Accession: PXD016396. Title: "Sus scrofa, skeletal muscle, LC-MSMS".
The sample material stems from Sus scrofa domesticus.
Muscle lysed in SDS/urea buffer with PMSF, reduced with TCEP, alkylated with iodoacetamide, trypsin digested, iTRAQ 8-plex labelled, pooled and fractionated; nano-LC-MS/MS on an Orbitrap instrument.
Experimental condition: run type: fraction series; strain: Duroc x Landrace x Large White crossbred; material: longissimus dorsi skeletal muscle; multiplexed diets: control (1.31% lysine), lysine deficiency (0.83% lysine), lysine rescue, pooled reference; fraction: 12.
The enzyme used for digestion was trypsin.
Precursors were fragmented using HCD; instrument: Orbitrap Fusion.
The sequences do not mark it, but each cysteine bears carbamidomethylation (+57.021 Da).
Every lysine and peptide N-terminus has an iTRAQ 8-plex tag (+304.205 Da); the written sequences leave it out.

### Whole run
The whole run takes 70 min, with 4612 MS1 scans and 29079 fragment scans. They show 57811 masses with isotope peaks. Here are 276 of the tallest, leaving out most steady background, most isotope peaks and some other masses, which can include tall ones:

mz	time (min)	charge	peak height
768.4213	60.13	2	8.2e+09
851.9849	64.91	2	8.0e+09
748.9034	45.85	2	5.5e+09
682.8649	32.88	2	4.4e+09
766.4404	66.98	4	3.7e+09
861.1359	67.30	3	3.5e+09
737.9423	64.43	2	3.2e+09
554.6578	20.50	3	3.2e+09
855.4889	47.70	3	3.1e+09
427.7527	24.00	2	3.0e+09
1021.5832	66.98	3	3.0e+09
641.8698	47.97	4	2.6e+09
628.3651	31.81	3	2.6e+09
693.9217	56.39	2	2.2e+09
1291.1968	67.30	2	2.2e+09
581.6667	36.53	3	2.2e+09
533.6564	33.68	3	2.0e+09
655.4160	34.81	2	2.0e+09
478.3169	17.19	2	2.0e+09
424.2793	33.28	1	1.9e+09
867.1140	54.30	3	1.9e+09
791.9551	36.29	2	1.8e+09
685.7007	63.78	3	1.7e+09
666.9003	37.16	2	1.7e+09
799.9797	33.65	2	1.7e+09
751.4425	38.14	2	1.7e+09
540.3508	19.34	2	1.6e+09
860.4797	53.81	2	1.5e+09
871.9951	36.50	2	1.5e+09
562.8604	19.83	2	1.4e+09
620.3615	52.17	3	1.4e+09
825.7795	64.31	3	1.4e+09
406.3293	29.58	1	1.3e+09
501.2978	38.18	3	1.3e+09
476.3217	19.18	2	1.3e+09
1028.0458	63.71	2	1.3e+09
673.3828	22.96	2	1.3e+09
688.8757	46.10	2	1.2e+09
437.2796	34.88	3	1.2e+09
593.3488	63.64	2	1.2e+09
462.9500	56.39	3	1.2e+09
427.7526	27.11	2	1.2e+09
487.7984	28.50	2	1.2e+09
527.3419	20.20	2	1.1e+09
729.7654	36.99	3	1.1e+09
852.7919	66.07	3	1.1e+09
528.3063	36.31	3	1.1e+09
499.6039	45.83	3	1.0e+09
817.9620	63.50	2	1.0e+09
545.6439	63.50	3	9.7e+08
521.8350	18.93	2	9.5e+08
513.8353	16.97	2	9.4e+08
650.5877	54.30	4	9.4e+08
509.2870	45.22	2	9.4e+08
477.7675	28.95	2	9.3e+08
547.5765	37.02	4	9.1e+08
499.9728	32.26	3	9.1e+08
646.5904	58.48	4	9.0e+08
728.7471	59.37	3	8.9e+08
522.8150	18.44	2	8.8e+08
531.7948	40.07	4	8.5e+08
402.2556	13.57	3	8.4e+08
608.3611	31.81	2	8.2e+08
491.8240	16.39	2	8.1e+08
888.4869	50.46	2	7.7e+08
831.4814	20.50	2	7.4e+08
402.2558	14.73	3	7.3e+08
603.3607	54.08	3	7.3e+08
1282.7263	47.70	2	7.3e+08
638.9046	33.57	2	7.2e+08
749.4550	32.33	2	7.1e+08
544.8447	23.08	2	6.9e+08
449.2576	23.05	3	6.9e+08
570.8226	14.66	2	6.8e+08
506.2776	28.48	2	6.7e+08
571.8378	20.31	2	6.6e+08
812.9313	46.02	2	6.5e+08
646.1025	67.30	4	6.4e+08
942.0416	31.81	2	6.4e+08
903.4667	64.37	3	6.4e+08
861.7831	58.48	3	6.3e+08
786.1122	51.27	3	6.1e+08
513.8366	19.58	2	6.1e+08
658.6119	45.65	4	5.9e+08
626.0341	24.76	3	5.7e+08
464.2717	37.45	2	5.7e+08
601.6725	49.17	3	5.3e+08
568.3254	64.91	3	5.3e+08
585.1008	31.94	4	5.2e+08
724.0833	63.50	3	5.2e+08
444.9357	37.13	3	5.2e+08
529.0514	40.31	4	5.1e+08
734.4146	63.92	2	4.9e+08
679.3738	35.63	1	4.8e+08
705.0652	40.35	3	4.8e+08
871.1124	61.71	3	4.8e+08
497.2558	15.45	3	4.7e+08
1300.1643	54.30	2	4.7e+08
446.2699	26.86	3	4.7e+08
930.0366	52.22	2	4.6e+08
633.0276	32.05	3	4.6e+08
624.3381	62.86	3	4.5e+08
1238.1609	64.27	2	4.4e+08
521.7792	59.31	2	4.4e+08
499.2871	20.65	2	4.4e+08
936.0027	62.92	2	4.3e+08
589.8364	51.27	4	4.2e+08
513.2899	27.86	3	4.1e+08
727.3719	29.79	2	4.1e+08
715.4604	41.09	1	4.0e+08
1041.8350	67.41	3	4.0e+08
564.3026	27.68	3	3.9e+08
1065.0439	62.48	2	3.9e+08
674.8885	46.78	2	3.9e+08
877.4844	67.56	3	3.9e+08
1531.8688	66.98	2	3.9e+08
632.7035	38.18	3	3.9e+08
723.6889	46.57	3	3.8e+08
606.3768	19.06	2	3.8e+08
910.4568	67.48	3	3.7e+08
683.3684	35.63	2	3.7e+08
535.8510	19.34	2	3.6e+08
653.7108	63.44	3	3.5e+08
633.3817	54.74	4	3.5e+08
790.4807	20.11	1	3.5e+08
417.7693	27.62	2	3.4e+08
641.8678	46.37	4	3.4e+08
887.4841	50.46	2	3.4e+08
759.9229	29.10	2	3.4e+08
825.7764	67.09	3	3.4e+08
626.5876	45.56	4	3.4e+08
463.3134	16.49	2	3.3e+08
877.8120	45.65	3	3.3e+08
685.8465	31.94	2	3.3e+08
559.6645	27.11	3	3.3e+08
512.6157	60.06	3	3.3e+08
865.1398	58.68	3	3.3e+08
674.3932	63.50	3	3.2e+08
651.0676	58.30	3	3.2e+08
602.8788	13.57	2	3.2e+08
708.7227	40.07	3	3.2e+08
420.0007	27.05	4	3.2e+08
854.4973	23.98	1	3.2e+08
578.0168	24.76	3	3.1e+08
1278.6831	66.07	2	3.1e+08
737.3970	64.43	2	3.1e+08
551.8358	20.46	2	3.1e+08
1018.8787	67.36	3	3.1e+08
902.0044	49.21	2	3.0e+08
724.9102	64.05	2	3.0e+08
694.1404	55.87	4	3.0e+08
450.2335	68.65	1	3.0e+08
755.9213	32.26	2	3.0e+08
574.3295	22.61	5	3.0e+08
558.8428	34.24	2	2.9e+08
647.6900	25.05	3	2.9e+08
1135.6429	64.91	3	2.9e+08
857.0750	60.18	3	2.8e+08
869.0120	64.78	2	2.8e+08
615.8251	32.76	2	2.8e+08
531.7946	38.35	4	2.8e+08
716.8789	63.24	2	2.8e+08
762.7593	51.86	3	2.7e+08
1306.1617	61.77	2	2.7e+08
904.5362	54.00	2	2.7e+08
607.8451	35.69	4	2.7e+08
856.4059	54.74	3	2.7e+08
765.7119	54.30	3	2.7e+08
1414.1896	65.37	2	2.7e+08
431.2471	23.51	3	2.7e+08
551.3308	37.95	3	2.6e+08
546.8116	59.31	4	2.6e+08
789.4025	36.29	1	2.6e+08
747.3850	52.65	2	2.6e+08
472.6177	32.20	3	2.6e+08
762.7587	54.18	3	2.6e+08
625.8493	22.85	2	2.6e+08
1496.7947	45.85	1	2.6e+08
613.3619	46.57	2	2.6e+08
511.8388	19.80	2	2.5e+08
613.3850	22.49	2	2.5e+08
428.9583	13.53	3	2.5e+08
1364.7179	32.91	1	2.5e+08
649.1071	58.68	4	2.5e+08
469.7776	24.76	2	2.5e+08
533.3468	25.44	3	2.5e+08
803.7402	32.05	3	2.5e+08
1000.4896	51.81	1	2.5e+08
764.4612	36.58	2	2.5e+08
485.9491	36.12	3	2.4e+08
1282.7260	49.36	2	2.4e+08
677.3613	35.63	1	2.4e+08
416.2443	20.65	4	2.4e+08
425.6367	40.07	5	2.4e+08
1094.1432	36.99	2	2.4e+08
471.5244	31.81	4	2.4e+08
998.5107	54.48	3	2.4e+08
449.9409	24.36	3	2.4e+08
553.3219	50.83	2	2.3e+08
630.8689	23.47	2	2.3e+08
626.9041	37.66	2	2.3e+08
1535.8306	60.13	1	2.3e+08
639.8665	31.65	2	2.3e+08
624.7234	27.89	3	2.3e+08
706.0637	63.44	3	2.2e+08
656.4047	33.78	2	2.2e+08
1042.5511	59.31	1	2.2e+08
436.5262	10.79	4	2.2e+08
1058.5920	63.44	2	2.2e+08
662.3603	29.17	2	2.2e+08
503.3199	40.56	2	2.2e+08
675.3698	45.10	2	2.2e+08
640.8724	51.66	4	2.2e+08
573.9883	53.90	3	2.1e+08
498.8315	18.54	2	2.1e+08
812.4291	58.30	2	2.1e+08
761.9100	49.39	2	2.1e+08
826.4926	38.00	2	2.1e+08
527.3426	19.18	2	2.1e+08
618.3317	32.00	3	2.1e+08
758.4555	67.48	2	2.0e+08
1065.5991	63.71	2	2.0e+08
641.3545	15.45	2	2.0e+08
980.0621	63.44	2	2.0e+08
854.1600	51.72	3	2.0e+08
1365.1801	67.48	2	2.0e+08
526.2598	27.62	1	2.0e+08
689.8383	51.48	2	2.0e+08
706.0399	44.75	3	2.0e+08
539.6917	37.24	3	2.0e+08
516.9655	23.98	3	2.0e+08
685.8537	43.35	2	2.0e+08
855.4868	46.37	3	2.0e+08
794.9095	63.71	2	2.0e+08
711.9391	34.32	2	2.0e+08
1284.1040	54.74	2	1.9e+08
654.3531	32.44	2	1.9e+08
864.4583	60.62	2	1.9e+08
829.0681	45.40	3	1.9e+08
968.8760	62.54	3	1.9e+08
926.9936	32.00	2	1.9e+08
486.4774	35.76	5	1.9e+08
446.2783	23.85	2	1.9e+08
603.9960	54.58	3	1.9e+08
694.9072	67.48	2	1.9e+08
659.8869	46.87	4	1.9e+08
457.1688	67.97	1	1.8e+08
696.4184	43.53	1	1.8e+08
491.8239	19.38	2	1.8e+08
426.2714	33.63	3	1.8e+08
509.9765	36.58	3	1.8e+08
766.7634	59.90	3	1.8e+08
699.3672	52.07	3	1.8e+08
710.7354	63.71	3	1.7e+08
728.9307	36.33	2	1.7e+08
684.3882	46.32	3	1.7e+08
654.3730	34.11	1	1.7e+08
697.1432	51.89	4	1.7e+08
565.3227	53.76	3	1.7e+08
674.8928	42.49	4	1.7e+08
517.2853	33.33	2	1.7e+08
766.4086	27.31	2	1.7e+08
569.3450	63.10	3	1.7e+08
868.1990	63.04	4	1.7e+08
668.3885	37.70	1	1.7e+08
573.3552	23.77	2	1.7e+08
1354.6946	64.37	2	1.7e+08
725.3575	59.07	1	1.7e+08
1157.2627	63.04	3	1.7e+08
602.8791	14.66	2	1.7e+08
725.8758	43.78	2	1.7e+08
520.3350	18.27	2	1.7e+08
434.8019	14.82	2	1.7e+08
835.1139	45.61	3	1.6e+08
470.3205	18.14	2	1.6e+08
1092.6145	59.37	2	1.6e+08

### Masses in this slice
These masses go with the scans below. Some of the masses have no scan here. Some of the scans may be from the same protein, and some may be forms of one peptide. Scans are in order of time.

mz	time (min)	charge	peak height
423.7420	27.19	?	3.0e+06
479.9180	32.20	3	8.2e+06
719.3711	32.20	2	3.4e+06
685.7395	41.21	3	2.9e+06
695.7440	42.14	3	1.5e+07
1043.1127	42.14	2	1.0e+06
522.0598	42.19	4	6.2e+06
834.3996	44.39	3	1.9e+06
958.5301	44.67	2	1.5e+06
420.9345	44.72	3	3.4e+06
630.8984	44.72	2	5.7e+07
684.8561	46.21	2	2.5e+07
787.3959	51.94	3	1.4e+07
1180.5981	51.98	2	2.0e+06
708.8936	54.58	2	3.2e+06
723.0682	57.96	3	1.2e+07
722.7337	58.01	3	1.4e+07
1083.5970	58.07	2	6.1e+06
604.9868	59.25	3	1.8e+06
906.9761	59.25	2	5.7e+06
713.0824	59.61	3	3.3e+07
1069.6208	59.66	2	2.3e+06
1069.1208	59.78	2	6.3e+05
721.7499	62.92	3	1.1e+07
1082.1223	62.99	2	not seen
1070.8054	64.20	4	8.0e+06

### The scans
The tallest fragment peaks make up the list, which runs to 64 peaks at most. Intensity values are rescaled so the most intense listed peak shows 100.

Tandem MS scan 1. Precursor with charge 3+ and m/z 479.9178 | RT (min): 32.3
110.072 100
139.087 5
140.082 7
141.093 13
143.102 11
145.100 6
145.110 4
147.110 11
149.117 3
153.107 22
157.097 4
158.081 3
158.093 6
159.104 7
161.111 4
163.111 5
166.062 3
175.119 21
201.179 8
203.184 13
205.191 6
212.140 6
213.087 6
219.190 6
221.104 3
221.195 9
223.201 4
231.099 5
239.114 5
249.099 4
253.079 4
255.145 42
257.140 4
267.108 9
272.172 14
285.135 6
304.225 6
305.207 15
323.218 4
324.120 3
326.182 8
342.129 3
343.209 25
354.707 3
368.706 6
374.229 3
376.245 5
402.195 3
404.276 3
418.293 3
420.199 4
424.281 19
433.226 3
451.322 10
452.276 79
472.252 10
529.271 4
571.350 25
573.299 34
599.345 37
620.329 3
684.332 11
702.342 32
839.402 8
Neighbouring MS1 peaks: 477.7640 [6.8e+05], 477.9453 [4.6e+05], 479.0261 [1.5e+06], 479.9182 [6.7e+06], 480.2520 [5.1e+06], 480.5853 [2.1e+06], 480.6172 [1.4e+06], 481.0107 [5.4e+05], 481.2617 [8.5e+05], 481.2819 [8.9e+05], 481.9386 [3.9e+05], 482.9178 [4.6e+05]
Likeliest peptide: FFHETEAPR 0.99
From: NADH dehydrogenase [ubiquinone] 1 alpha subcomplex subunit 6 (A0A8D1W6V0)
Matched peaks:
110.072	imm H
158.093	y1-NH3
175.119	y1
213.087	internal ET-H2O
231.099	internal ET
239.114	internal HE-CO
249.099	internal HE-H2O
255.145	y2-NH3
257.140	internal FH-CO
267.108	internal HE
272.172	y2
285.135	internal FH
326.182	y3-NH3
343.209	y3
368.706	b3++
420.199	y7++
424.281	a1
433.226	b4++
452.276	b1
472.252	y4
571.350	a2
573.299	y5
599.345	b2
684.332	y6-H2O
702.342	y6
839.402	y7

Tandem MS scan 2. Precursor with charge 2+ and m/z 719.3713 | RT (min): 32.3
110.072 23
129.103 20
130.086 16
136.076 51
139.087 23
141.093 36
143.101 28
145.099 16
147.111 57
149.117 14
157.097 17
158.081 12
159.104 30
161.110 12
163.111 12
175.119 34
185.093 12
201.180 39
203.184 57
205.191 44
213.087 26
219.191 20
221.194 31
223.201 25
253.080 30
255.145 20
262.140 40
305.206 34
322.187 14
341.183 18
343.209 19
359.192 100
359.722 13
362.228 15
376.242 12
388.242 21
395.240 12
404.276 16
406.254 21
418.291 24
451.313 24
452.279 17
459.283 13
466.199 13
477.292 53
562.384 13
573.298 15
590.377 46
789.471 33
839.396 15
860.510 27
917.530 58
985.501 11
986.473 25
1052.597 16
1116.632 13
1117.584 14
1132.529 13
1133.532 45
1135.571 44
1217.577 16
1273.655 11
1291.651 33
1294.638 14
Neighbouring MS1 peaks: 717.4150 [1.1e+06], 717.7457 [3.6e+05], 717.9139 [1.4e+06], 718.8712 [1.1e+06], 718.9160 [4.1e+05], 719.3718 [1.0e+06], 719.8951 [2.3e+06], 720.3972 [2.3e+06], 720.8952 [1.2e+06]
The same neutral mass as scan 1, at another charge and at about the same time. The peaks in common include that scan's b1, y1, y3, y5 and y7.
Likeliest peptide: FFHETEAPR 0.70 / other 0.30
From: NADH dehydrogenase [ubiquinone] 1 alpha subcomplex subunit 6 (A0A8D1W6V0), if the peptide is right
Matched peaks:
110.072	imm H
175.119	y1
255.145	y2-NH3
343.209	y3
452.279	b1
573.298	y5
839.396	y7
986.473	y8

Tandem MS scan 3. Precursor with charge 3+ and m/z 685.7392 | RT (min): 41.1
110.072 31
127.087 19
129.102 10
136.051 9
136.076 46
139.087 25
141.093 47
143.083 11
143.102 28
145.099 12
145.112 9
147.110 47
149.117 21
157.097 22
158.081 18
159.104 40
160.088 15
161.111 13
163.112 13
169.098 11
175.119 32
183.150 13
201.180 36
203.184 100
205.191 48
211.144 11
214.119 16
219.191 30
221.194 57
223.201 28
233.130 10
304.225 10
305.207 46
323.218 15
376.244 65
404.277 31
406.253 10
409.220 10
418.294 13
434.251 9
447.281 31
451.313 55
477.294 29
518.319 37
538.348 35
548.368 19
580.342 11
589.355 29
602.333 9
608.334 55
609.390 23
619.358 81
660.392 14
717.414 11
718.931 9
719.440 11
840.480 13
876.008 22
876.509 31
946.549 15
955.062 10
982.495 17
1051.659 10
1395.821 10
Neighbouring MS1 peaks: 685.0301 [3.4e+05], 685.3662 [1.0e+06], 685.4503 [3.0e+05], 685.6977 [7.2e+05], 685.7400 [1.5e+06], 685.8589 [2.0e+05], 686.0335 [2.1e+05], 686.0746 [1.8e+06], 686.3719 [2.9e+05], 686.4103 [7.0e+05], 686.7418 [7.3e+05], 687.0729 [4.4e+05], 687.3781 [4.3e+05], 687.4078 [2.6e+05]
Likeliest peptide: AAAAAGTSVKPIFSR 0.99
From: a variant or close relative of NADH dehydrogenase [ubiquinone] 1 alpha subcomplex subunit 6 (A0A8D1W6V0)
Matched peaks:
175.119	y1
376.244	b1
409.220	y3
447.281	b2
518.319	b3
589.355	b4
602.333	y5-NH3
619.358	y5
660.392	b5
717.414	b6
718.931	b10++
719.440	b10++ isotope
840.480	y14++
1051.659	y6
1395.821	y10

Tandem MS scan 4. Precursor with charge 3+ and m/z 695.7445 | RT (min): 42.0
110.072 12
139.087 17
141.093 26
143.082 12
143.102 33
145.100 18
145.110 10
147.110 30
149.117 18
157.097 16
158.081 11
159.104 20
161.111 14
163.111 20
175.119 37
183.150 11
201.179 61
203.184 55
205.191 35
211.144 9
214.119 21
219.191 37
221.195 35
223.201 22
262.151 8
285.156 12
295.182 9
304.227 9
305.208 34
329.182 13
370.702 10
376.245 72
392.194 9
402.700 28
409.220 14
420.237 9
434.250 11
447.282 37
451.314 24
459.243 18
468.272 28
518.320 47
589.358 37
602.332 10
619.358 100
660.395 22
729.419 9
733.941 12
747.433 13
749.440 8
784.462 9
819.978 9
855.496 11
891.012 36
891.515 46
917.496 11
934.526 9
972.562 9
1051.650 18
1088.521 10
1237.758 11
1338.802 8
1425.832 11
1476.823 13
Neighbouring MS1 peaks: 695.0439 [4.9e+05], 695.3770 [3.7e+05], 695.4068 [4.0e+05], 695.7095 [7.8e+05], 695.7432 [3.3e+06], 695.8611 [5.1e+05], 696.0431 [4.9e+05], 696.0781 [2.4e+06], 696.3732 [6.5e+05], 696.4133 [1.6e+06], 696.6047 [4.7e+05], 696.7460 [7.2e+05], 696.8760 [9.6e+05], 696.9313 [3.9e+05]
Likeliest peptide: AAAAASTSVKPIFSR 0.99
From: NADH dehydrogenase [ubiquinone] 1 alpha subcomplex subunit 6 (A0A8D1W6V0)
Matched peaks:
175.119	y1
214.119	internal AAA
262.151	y2
285.156	internal AAAA
376.245	b1
392.194	y3-NH3
409.220	y3
447.282	b2
518.320	b3
589.358	b4
602.332	y5-NH3
619.358	y5
660.395	b5
729.419	b6-H2O
733.941	b10++
747.433	b6
784.462	y12++
819.978	y13++
855.496	y14++
917.496	b8-H2O
1051.650	y6
1237.758	y8
1338.802	y9
1425.832	y10

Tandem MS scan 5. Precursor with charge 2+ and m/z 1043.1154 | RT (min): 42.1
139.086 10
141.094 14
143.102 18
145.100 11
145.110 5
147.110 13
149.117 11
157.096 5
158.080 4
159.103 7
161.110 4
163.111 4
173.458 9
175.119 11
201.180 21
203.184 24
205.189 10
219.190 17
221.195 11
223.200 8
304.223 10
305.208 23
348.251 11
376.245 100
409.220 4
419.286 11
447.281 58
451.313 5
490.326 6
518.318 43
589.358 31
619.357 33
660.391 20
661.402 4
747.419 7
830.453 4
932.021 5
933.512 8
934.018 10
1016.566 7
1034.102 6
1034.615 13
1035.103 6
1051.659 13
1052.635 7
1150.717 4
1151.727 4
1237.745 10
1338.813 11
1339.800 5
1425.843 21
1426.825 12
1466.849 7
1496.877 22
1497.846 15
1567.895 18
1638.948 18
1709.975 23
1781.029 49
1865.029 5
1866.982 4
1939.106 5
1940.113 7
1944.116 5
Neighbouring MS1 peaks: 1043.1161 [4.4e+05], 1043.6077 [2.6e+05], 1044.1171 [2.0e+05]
Same neutral mass as scan 4, at another charge and at about the same time. Recurring here: scan 4's b6, y1, y3, y5, y6, y8, y9 and y10.
Likeliest peptide: AAAAASTSVKPIFSR 0.99
From: NADH dehydrogenase [ubiquinone] 1 alpha subcomplex subunit 6 (A0A8D1W6V0)
Matched peaks:
175.119	y1
348.251	a1
376.245	b1
409.220	y3
419.286	a2
447.281	b2
490.326	a3
518.318	b3
589.358	b4
619.357	y5
660.391	b5
661.402	y9-NH3++
747.419	b6
830.453	b7-H2O
1016.566	b9-H2O
1034.102	parent-H2O++
1034.615	parent-NH3++
1051.659	y6
1150.717	y7
1151.727	y7 isotope
1237.745	y8
1338.813	y9
1425.843	y10
1466.849	b10
1496.877	y11
1567.895	y12
1638.948	y13
1709.975	y14

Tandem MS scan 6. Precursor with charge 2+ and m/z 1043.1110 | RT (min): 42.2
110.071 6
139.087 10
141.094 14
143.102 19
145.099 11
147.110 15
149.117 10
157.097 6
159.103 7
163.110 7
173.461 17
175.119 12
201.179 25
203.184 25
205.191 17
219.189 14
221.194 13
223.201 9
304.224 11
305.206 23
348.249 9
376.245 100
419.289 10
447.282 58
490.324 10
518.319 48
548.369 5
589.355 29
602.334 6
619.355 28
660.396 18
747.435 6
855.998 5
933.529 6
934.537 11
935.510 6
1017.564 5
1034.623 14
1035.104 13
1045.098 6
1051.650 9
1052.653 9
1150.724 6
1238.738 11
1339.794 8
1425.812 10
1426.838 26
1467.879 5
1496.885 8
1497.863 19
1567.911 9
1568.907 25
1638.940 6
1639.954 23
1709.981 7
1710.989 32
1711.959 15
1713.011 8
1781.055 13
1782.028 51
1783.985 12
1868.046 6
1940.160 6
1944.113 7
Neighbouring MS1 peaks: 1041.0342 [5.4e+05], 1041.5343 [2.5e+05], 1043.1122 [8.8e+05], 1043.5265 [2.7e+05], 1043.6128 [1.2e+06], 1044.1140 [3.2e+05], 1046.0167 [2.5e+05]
Same neutral mass as scan 4, at another charge and at about the same time. Recurring here: scan 4's b3, b4, b5, b6, y1, y5, y6 and y10.
Likeliest peptide: AAAAASTSVKPIFSR 0.99
From: NADH dehydrogenase [ubiquinone] 1 alpha subcomplex subunit 6 (A0A8D1W6V0)
Matched peaks:
175.119	y1
348.249	a1
376.245	b1
419.289	a2
447.282	b2
490.324	a3
518.319	b3
589.355	b4
602.334	y5-NH3
619.355	y5
660.396	b5
747.435	b6
935.510	b8
1034.623	parent-NH3++
1051.650	y6
1052.653	y6 isotope
1150.724	y7
1425.812	y10
1496.885	y11
1567.911	y12
1638.940	y13
1709.981	y14

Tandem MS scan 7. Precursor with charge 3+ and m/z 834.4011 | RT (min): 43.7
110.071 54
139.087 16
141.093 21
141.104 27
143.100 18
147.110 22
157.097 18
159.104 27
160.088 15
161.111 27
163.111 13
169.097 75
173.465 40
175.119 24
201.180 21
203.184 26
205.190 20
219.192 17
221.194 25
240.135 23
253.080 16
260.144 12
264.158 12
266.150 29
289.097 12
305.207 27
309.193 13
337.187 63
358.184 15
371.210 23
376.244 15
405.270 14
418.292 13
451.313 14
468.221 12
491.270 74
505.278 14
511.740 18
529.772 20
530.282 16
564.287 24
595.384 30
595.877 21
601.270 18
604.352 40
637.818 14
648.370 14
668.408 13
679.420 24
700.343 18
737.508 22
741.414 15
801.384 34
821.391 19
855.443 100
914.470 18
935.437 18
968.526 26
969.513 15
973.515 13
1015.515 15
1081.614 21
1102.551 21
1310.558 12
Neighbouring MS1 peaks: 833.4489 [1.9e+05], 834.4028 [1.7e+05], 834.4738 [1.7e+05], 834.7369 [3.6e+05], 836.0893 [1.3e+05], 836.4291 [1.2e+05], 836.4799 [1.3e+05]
Likeliest peptide: unknown

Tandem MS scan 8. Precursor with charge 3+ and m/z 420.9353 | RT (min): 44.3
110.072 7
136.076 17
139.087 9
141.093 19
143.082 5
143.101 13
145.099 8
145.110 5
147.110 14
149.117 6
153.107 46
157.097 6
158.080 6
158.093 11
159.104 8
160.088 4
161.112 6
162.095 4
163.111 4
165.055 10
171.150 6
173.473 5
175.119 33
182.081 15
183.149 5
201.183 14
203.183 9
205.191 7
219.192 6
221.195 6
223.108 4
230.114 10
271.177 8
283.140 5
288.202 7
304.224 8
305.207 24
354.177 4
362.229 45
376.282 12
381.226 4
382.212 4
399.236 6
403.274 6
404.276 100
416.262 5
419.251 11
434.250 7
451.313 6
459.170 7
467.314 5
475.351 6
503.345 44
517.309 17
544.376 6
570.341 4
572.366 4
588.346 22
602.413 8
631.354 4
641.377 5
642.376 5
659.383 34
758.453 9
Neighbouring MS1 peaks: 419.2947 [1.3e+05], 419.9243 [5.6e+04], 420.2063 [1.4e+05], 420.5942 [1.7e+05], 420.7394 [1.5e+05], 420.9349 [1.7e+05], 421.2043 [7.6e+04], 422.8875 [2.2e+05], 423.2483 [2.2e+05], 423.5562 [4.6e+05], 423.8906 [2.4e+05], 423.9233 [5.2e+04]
Likeliest peptide: VVVAATQLR 0.99
From: Reticulon (A0A8D0SI89)
Matched peaks:
143.082	internal AA
158.093	y1-NH3
175.119	y1
230.114	internal TQ
271.177	y2-NH3
288.202	y2
376.282	a1
399.236	y3-NH3
404.276	b1
416.262	y3
475.351	a2
503.345	b2
517.309	y4
570.341	y5-H2O
588.346	y5
602.413	b3
641.377	y6-H2O
659.383	y6
758.453	y7

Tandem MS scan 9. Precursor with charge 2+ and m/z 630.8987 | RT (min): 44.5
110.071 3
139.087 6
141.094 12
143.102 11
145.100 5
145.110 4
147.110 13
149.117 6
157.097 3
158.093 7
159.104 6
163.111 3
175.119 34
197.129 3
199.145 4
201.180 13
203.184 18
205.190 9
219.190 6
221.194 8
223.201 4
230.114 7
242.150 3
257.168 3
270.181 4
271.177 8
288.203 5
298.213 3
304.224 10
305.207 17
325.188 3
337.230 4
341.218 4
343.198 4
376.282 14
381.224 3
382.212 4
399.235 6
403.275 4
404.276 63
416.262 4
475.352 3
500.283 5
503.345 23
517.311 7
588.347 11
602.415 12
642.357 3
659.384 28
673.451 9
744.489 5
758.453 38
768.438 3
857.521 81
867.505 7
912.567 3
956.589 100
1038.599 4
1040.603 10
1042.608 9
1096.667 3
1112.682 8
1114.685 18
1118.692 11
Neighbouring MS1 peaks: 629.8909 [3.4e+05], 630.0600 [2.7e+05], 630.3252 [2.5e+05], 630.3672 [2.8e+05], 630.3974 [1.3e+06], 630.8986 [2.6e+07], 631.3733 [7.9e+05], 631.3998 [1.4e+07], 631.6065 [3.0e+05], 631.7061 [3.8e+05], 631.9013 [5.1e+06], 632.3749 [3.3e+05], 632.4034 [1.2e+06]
The same neutral mass as scan 8, at another charge and at about the same time. Recurring here: that scan's b3, y1, y2, y3, y4, y5, y6 and y7.
Likeliest peptide: VVVAATQLR 0.99
From: Reticulon (A0A8D0SI89)
Matched peaks:
158.093	y1-NH3
175.119	y1
199.145	internal VV
230.114	internal TQ
242.150	internal QL
270.181	internal VVA
271.177	y2-NH3
288.203	y2
325.188	internal TQL-H2O
341.218	internal VVAA
343.198	internal TQL
376.282	a1
399.235	y3-NH3
416.262	y3
475.352	a2
500.283	y4-NH3
503.345	b2
517.311	y4
588.347	y5
602.415	b3
642.357	y6-NH3
659.384	y6
673.451	b4
744.489	b5
758.453	y7
857.521	y8

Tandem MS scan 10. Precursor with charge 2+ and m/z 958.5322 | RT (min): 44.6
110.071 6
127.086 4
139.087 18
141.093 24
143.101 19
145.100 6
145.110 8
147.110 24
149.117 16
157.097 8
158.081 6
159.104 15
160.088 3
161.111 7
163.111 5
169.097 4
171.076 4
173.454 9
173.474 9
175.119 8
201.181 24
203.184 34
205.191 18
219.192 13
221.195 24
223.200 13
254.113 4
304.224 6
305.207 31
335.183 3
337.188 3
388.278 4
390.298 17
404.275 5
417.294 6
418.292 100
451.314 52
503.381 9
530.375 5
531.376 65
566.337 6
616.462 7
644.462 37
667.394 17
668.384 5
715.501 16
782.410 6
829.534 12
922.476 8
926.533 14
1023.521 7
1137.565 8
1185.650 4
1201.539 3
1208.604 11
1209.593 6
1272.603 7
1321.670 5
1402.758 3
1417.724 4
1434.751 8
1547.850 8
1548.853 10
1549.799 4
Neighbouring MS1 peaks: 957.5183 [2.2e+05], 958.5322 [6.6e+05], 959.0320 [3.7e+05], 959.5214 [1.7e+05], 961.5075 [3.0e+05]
Likeliest peptide: ILIANTGM[Oxidation]DTDK 0.99
From: T-complex protein 1 subunit beta (CCT2, A0A8D1SFY2)
Matched peaks:
390.298	a1
418.292	b1
451.314	y1
503.381	a2
531.376	b2
566.337	y2
616.462	a3
644.462	b3
667.394	y3
715.501	b4
782.410	y4
829.534	b5
922.476	y6-CH4SO
926.533	parent-CH4SO++
1023.521	y7-CH4SO
1137.565	y8-CH4SO
1201.539	y8
1272.603	y9
1321.670	y10-CH4SO
1434.751	y11-CH4SO

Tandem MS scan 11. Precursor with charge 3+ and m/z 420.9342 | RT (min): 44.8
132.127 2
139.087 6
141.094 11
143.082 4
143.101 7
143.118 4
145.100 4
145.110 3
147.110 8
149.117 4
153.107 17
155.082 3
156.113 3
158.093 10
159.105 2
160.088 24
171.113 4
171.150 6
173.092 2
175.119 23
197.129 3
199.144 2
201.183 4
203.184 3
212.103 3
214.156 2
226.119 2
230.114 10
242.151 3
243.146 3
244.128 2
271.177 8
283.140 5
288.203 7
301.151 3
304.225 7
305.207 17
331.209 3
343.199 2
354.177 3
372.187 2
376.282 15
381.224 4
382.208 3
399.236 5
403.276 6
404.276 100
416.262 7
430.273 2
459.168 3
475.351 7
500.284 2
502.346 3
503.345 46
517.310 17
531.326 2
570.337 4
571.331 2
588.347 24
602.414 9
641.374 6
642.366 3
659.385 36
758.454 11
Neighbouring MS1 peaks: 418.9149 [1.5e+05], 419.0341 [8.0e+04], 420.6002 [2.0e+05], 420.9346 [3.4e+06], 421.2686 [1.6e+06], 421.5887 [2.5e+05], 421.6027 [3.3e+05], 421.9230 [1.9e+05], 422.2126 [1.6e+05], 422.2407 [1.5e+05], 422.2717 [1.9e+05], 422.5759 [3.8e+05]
Same neutral mass as scan 9, in a different charge state and at about the same time. The peaks in common include scan 9's b3, y1, y2, y3, y4, y5, y6 and y7.
Likeliest peptide: VVVAATQLR 0.99
From: Reticulon (A0A8D0SI89)
Matched peaks:
143.082	internal AA
143.118	internal VA-CO
155.082	internal AT-H2O
158.093	y1-NH3
171.113	internal VA
171.150	internal VV-CO
173.092	internal AT
175.119	y1
199.144	internal VV
212.103	internal TQ-H2O
214.156	internal QL-CO
226.119	internal AAT-H2O
230.114	internal TQ
242.151	internal QL
244.128	internal AAT
271.177	y2-NH3
283.140	internal ATQ-H2O
288.203	y2
301.151	internal ATQ
343.199	internal TQL
372.187	internal AATQ
399.236	y3-NH3
416.262	y3
475.351	a2
500.284	y4-NH3
503.345	b2
517.310	y4
570.337	y5-H2O
588.347	y5
602.414	b3
641.374	y6-H2O
659.385	y6
758.454	y7

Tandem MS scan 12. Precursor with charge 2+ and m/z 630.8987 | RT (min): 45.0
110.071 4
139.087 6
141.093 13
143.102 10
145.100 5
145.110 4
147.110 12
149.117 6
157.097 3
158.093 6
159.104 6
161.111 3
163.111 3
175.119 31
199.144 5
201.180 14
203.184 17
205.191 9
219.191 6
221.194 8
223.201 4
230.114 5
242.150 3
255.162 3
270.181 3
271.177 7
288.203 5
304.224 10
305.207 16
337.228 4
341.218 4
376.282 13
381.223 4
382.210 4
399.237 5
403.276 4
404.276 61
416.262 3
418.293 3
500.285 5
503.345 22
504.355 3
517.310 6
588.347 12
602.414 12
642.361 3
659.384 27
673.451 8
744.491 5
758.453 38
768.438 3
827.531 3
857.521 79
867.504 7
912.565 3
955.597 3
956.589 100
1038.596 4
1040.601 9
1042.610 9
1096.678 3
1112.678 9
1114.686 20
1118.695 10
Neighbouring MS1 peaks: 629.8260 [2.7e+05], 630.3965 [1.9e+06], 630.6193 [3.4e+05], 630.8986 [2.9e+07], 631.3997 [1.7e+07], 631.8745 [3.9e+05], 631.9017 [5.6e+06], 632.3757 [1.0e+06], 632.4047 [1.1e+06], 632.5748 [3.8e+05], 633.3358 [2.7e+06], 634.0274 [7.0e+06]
Same precursor as scan 9 and at about the same time. Shared peaks include scan 9's y1, y2, y3, y4, y5, y6, y7 and y8.
Likeliest peptide: VVVAATQLR 0.99
From: Reticulon (A0A8D0SI89)
Matched peaks:
158.093	y1-NH3
175.119	y1
199.144	internal VV
230.114	internal TQ
242.150	internal QL
270.181	internal VVA
271.177	y2-NH3
288.203	y2
341.218	internal VVAA
376.282	a1
399.237	y3-NH3
416.262	y3
500.285	y4-NH3
503.345	b2
517.310	y4
588.347	y5
602.414	b3
642.361	y6-NH3
659.384	y6
673.451	b4
744.491	b5
758.453	y7
827.531	b6-H2O
857.521	y8
955.597	b7-H2O

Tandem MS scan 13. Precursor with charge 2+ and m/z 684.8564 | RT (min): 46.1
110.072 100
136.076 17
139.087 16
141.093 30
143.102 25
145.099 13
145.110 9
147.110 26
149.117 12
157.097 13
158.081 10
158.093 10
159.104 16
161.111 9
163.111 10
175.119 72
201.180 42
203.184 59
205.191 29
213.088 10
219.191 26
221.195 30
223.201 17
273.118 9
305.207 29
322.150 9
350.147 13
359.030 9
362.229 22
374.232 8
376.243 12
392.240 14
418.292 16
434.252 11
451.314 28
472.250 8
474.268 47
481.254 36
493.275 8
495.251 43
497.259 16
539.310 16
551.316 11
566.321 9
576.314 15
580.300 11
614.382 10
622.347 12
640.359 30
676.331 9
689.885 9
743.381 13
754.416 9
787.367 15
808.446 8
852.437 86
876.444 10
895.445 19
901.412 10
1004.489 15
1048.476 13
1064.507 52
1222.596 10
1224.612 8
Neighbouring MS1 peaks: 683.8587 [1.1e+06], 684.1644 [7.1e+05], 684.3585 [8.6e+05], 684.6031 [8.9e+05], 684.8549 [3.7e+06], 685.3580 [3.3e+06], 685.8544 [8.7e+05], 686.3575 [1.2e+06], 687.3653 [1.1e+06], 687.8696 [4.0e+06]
Likeliest peptide: GMSISDLADR 0.99
From: MICOS complex subunit MIC60 (A0A481C5P1)
Matched peaks:
158.093	y1-NH3
175.119	y1
273.118	y2-NH3
362.229	b1
474.268	y4
493.275	b2
580.300	b3
676.331	y6
876.444	y8
895.445	b6

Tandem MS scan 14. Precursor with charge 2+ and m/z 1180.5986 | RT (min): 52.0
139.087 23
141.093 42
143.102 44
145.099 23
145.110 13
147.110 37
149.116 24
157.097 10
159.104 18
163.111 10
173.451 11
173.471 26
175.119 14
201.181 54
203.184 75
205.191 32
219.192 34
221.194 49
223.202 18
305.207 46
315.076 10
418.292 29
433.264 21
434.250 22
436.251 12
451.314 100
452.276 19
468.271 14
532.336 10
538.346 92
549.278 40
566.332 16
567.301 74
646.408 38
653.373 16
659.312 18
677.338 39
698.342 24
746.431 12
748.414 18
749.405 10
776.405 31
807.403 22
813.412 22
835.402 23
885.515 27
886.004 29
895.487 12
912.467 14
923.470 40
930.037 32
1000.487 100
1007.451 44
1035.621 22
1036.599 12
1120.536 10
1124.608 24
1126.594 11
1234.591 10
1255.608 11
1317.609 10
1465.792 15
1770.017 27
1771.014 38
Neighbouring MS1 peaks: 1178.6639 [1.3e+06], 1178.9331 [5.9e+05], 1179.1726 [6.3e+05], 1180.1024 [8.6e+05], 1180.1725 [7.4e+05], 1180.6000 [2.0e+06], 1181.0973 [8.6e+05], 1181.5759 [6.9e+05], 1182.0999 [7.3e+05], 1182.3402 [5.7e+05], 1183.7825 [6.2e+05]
Likeliest peptide: FDMHGDINTIVCN[Deamidated]SK 0.99
From: Galectin-1 (LGALS1, Q49I35)
Matched peaks:
451.314	y1
452.276	b1
538.346	y2
567.301	b2
653.373	y3
659.312	b9-H2O++
698.342	b3
807.403	a4
813.412	y4
835.402	b4
912.467	y5
1007.451	b6
1120.536	b7
1126.594	y7
1234.591	b8
1317.609	b9-H2O

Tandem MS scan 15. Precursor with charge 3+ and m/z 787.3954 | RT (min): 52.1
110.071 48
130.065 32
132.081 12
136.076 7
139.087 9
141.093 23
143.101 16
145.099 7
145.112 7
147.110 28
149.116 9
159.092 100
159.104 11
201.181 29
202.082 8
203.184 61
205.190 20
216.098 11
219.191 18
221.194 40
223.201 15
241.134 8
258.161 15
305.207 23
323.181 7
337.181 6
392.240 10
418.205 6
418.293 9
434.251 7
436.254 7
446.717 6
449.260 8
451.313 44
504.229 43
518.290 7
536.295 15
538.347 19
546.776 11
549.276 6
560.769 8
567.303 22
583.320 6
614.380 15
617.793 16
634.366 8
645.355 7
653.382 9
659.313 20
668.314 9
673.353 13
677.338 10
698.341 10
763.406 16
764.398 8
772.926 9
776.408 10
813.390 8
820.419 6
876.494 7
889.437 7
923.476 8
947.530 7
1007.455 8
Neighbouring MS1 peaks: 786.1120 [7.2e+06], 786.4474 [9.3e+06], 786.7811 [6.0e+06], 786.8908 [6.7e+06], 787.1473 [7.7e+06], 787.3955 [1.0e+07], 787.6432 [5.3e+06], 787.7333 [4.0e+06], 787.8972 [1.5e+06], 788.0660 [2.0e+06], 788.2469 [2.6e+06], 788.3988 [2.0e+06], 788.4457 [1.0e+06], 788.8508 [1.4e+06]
Same neutral mass as scan 14, in a different charge state and at about the same time. Recurring here: that scan's b2, b3, b6, y1, y2 and y3.
Likeliest peptide: FDMHGDINTIVCN[Deamidated]SK 0.98
From: Galectin-1 (LGALS1, Q49I35)
Matched peaks:
110.071	imm H
418.205	b4++
446.717	b5++
451.313	y1
504.229	b6++
538.347	y2
560.769	b7++
567.303	b2
617.793	b8++
653.382	y3
659.313	b9-H2O++
668.314	b9++
698.341	b3
763.406	y11++
1007.455	b6

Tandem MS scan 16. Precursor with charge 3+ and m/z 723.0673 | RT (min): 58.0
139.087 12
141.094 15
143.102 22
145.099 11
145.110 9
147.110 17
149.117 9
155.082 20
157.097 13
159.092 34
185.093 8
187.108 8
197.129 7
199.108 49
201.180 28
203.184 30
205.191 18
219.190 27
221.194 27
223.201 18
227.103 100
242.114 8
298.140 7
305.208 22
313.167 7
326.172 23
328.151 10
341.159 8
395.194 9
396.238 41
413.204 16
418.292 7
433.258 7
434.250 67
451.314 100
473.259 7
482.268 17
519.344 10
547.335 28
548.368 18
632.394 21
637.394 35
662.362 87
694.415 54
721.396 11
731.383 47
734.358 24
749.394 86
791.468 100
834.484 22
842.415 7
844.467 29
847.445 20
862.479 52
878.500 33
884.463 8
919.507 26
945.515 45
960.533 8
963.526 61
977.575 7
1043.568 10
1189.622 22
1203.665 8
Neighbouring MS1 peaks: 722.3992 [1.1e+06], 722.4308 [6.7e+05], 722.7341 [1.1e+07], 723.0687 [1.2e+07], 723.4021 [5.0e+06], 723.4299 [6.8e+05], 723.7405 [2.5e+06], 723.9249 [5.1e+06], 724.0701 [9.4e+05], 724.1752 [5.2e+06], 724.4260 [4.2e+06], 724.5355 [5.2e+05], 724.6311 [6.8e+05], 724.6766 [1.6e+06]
Likeliest peptide: ELDSITPEVSPGWK as its M+1 isotope 0.99
From: MICOS complex subunit MIC60 (A0A481C5P1)
Matched peaks:
155.082	internal PG
157.097	internal SP-CO
159.092	imm W
185.093	internal SP
187.108	internal VS
199.108	internal TP
227.103	internal PE
242.114	internal SPG
326.172	internal PEV
328.151	internal TPE
341.159	internal PGW
396.238	y4++
413.204	internal PEVS
434.250	b1
451.314	y1
519.344	a2
547.335	b2
637.394	y2
662.362	b3
694.415	y3
721.396	a4
731.383	b4-H2O
749.394	b4
791.468	y4
834.484	a5
844.467	b5-H2O
862.479	b5
878.500	y5
945.515	b6-H2O
960.533	y6-NH3
963.526	b6
977.575	y6
1189.622	b8
1203.665	y8

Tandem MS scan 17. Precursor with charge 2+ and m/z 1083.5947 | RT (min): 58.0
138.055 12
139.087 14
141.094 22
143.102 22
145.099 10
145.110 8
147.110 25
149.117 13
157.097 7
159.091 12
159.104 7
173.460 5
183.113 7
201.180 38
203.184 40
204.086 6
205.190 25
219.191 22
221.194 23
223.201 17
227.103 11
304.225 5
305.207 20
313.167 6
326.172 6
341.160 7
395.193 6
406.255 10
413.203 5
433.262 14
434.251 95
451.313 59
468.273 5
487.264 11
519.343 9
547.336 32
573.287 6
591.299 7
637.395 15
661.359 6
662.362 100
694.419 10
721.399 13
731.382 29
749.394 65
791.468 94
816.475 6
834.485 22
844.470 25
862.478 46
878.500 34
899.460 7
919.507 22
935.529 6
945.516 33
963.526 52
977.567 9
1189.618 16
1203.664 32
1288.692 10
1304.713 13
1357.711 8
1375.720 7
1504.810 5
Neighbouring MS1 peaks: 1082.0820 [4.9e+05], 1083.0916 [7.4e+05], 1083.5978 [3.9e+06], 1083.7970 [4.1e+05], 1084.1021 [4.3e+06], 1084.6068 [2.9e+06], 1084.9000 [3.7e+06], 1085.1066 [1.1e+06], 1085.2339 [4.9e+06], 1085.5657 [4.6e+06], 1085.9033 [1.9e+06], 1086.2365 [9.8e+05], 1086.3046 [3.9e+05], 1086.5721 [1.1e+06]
Likeliest peptide: ELDSITPEVSPGWK 0.99
From: MICOS complex subunit MIC60 (A0A481C5P1)
Matched peaks:
159.091	imm W
227.103	internal PE
326.172	internal PEV
341.160	internal PGW
406.255	a1
413.203	internal PEVS
434.251	b1
451.313	y1
519.343	a2
547.336	b2
637.395	y2
662.362	b3
694.419	y3
721.399	a4
731.382	b4-H2O
749.394	b4
791.468	y4
834.485	a5
844.470	b5-H2O
862.478	b5
878.500	y5
935.529	a6
945.516	b6-H2O
963.526	b6
977.567	y6
1189.618	b8
1203.664	y8
1288.692	b9
1304.713	y9
1357.711	b10-H2O
1375.720	b10

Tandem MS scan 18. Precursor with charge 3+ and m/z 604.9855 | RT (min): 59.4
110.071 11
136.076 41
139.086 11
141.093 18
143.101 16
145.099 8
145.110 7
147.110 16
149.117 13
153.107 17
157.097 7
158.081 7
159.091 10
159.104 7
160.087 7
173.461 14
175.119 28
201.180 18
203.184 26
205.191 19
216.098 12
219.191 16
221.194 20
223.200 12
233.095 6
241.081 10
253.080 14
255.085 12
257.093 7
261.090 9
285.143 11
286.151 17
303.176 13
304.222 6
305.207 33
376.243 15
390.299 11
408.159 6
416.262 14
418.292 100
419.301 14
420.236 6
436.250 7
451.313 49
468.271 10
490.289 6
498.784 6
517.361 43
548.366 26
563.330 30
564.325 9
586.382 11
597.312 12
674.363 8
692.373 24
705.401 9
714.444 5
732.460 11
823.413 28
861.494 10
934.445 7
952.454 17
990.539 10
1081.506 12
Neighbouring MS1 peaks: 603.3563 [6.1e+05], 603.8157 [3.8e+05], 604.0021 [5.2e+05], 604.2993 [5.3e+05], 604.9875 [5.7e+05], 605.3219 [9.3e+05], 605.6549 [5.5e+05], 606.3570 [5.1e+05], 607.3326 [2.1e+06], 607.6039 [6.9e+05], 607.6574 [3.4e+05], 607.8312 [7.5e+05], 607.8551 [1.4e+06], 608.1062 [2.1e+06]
Likeliest peptide: LVSQEEMEFIQR 0.99
From: Alpha-ketoglutarate dehydrogenase subunit 4 (KGD4, A0A8D1HL38)
Matched peaks:
175.119	y1
286.151	y2-NH3
303.176	y2
390.299	a1
408.159	internal MEF
416.262	y3
418.292	b1
517.361	b2
563.330	y4
586.382	b3-H2O
674.363	y5-H2O
692.373	y5
714.444	b4-H2O
732.460	b4
823.413	y6
861.494	b5
934.445	y7-H2O
952.454	y7
990.539	b6
1081.506	y8

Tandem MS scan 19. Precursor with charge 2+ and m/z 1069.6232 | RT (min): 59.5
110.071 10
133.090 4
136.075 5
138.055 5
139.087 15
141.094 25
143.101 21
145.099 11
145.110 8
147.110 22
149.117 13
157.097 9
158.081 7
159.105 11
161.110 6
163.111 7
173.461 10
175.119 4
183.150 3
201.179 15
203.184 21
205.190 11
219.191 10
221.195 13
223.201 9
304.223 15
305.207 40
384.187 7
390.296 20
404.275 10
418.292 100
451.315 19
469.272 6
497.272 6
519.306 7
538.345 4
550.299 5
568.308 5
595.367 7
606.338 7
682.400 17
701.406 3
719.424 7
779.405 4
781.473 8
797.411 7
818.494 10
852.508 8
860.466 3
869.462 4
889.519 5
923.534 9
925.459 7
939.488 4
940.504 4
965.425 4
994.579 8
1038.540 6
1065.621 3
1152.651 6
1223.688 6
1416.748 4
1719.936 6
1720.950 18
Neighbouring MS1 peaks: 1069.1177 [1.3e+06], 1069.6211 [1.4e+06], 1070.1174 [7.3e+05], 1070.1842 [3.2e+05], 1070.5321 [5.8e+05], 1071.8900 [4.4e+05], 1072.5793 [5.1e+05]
Likeliest peptide: IPGTGALASAAAAVSGSK as its M+1 isotope 0.99
From: Reticulon (A0A8D0SI89)
Matched peaks:
384.187	internal PGTGA
390.296	a1
418.292	b1
451.315	y1
497.272	internal PGTGAL
538.345	y2
568.308	y10-NH3++
595.367	y3
682.400	y4
781.473	y5
852.508	y6
860.466	y17++
923.534	y7
994.579	y8
1065.621	y9
1152.651	y10
1223.688	y11
1719.936	y17
1720.950	y17 isotope

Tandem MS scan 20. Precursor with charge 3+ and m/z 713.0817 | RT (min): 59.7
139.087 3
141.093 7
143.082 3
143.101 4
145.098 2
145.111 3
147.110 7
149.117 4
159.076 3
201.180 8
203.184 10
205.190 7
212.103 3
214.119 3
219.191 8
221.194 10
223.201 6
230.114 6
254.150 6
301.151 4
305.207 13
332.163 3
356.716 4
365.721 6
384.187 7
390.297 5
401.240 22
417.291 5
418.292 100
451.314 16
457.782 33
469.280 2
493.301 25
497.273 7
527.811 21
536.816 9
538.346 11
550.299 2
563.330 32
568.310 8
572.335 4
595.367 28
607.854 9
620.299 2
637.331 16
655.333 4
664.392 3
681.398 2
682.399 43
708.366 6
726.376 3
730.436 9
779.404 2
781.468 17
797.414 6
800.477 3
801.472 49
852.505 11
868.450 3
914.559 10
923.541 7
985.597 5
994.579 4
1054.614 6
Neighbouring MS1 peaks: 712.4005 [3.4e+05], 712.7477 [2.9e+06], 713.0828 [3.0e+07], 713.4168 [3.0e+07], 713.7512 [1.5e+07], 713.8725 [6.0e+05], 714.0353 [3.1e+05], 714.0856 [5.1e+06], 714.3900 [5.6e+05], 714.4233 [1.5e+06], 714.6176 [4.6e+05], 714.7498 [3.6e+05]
Likeliest peptide: IPGTGALASAAAAVSGSK 0.99
From: Reticulon (A0A8D0SI89)
Matched peaks:
143.082	internal AA
159.076	internal GT
212.103	internal TGA-H2O
214.119	internal AAA
230.114	internal TGA
301.151	internal ASAA
384.187	internal PGTGA
390.297	a1
418.292	b1
451.314	y1
497.273	internal PGTGAL
538.346	y2
568.310	y10-NH3++
595.367	y3
664.392	y4-H2O
682.399	y4
730.436	b5
781.468	y5
801.472	b6
852.505	y6
914.559	b7
923.541	y7
985.597	b8
994.579	y8
1054.614	b9-H2O

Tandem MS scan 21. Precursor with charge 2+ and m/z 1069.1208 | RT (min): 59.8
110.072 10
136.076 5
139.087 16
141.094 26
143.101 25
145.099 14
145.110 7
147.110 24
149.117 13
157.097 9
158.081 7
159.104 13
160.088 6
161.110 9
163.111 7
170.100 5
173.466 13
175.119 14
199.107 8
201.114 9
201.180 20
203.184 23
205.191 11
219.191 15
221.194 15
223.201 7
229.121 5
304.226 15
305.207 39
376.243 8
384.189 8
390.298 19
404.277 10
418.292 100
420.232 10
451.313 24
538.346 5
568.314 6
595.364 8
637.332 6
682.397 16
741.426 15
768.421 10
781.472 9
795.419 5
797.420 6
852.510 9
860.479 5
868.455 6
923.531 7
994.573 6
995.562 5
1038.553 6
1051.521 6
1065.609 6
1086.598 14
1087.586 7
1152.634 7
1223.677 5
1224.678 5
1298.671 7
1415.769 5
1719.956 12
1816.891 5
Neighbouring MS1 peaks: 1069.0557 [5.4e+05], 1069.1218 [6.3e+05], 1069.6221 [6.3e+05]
Same neutral mass as scan 20, in a different charge state and at about the same time. Recurring here: that scan's y1, y2, y3, y4, y5, y6, y7 and y8.
Likeliest peptide: IPGTGALASAAAAVSGSK 0.99
From: Reticulon (A0A8D0SI89)
Matched peaks:
305.207	cleaved tag
390.298	a1
418.292	b1
451.313	y1
538.346	y2
568.314	y10-NH3++
595.364	y3
682.397	y4
781.472	y5
852.510	y6
860.479	y17++
923.531	y7
994.573	y8
1065.609	y9
1152.634	y10
1223.677	y11
1224.678	y11 isotope
1719.956	y17

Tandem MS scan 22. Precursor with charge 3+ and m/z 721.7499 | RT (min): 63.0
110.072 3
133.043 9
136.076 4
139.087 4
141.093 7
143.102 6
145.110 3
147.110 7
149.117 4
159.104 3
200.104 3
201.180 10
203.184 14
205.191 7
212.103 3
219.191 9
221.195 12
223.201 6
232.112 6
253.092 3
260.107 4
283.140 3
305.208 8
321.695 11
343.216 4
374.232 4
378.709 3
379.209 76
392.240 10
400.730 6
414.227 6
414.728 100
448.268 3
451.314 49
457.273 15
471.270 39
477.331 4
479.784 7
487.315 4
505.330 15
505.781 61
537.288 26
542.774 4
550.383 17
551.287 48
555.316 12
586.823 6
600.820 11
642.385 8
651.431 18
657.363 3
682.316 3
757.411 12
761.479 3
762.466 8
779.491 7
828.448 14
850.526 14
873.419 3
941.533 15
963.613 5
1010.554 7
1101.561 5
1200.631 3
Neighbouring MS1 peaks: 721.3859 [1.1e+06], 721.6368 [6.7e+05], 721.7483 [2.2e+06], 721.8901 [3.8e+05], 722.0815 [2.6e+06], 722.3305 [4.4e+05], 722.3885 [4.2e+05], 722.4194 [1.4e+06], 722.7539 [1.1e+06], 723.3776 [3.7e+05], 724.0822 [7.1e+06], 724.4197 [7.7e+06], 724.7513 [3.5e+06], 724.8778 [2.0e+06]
Likeliest peptide: SLHDALCVLAQTVK 0.99
From: T-complex protein 1 subunit beta (CCT2, A0A8D1SFY2)
Matched peaks:
110.072	imm H
133.043	imm C(cam)
200.104	internal AQ
232.112	internal CV-CO
253.092	internal HD
260.107	internal CV
321.695	b3++
379.209	b4++
392.240	b1
414.728	b5++
451.314	y1
471.270	b6++
477.331	a2
487.315	b2-H2O
505.330	b2
550.383	y2
551.287	b7++
600.820	b8++
642.385	b3
651.431	y3
657.363	b9++
757.411	b4
761.479	y4-H2O
762.466	y4-NH3
779.491	y4
828.448	b5
850.526	y5
941.533	b6
963.613	y6
1101.561	b7
1200.631	b8

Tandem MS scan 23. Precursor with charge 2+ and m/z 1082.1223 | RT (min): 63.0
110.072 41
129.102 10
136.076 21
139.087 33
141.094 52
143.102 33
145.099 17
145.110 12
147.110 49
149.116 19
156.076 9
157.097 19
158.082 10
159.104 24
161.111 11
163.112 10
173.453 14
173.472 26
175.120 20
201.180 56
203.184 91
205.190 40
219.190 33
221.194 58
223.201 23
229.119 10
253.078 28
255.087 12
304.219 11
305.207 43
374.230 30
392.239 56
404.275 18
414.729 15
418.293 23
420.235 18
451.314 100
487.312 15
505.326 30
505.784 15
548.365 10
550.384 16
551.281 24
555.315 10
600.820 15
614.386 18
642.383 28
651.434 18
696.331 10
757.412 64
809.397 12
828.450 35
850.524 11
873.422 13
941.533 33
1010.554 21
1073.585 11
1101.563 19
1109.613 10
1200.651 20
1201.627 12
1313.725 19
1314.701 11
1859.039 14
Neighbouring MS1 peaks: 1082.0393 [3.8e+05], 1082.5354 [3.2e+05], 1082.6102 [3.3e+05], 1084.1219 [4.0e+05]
The same neutral mass as scan 22, in a different charge state and at about the same time. Shared peaks include that scan's b7, b7++, b8, b8++, y1, y2, y3 and y5.
Likeliest peptide: SLHDALCVLAQTVK 0.99
From: T-complex protein 1 subunit beta (CCT2, A0A8D1SFY2)
Matched peaks:
110.072	imm H
392.239	b1
451.314	y1
487.312	b2-H2O
505.326	b2
550.384	y2
551.281	b7++
600.820	b8++
614.386	a3
642.383	b3
651.434	y3
757.412	b4
828.450	b5
850.524	y5
941.533	b6
1101.563	b7
1200.651	b8
1313.725	b9

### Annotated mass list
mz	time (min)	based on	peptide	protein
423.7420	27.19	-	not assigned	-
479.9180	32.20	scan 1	FFHETEAPR	NADH dehydrogenase [ubiquinone] 1 alpha subcomplex subunit 6 (A0A8D1W6V0)
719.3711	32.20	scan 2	FFHETEAPR (uncertain)	NADH dehydrogenase [ubiquinone] 1 alpha subcomplex subunit 6 (A0A8D1W6V0), if the peptide is right
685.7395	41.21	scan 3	AAAAAGTSVKPIFSR	a variant or close relative of NADH dehydrogenase [ubiquinone] 1 alpha subcomplex subunit 6 (A0A8D1W6V0)
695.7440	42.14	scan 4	AAAAASTSVKPIFSR	NADH dehydrogenase [ubiquinone] 1 alpha subcomplex subunit 6 (A0A8D1W6V0)
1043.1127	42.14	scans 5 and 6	AAAAASTSVKPIFSR	NADH dehydrogenase [ubiquinone] 1 alpha subcomplex subunit 6 (A0A8D1W6V0)
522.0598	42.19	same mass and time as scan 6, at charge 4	AAAAASTSVKPIFSR	NADH dehydrogenase [ubiquinone] 1 alpha subcomplex subunit 6 (A0A8D1W6V0)
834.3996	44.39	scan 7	not assigned	-
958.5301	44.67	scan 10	ILIANTGM[Oxidation]DTDK	CCT2
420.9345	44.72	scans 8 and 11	VVVAATQLR	Reticulon (A0A8D0SI89)
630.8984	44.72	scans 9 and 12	VVVAATQLR	Reticulon (A0A8D0SI89)
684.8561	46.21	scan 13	GMSISDLADR	MICOS complex subunit MIC60 (A0A481C5P1)
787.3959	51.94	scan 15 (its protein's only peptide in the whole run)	FDMHGDINTIVCN[Deamidated]SK	LGALS1 (rests on one peptide)
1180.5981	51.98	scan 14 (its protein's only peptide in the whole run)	FDMHGDINTIVCN[Deamidated]SK	LGALS1 (rests on one peptide)
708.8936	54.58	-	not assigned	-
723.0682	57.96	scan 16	ELDSITPEVSPGWK as its M+1 isotope	MICOS complex subunit MIC60 (A0A481C5P1)
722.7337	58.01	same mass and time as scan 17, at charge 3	ELDSITPEVSPGWK	MICOS complex subunit MIC60 (A0A481C5P1)
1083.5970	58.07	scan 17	ELDSITPEVSPGWK	MICOS complex subunit MIC60 (A0A481C5P1)
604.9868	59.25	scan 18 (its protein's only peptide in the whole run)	LVSQEEMEFIQR	KGD4 (rests on one peptide)
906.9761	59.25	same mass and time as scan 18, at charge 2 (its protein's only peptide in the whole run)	LVSQEEMEFIQR	KGD4 (rests on one peptide)
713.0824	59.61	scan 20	IPGTGALASAAAAVSGSK	Reticulon (A0A8D0SI89)
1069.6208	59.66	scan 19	IPGTGALASAAAAVSGSK as its M+1 isotope	Reticulon (A0A8D0SI89)
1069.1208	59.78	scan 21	IPGTGALASAAAAVSGSK	Reticulon (A0A8D0SI89)
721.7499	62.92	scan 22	SLHDALCVLAQTVK	CCT2
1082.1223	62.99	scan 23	SLHDALCVLAQTVK	CCT2
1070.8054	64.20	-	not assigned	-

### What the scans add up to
- Scans 1, 3, 4, 5 and 6: 3 peptides of NADH dehydrogenase [ubiquinone] 1 alpha subcomplex subunit 6 (A0A8D1W6V0) or of its close relatives. Scan 2 may belong here too.
- Scans 8, 9, 11, 12, 19, 20 and 21: 2 peptides of Reticulon (A0A8D0SI89). These scans cover residues 421-429 and 506-523 of its 527 residues.
- Scans 10, 22 and 23: 2 peptides of T-complex protein 1 subunit beta (CCT2, A0A8D1SFY2). These scans cover residues 246-257 and 398-411 of its 544 residues.
- Scans 13, 16 and 17: 2 peptides of MICOS complex subunit MIC60 (A0A481C5P1). These scans cover residues 372-395 of its 758 residues.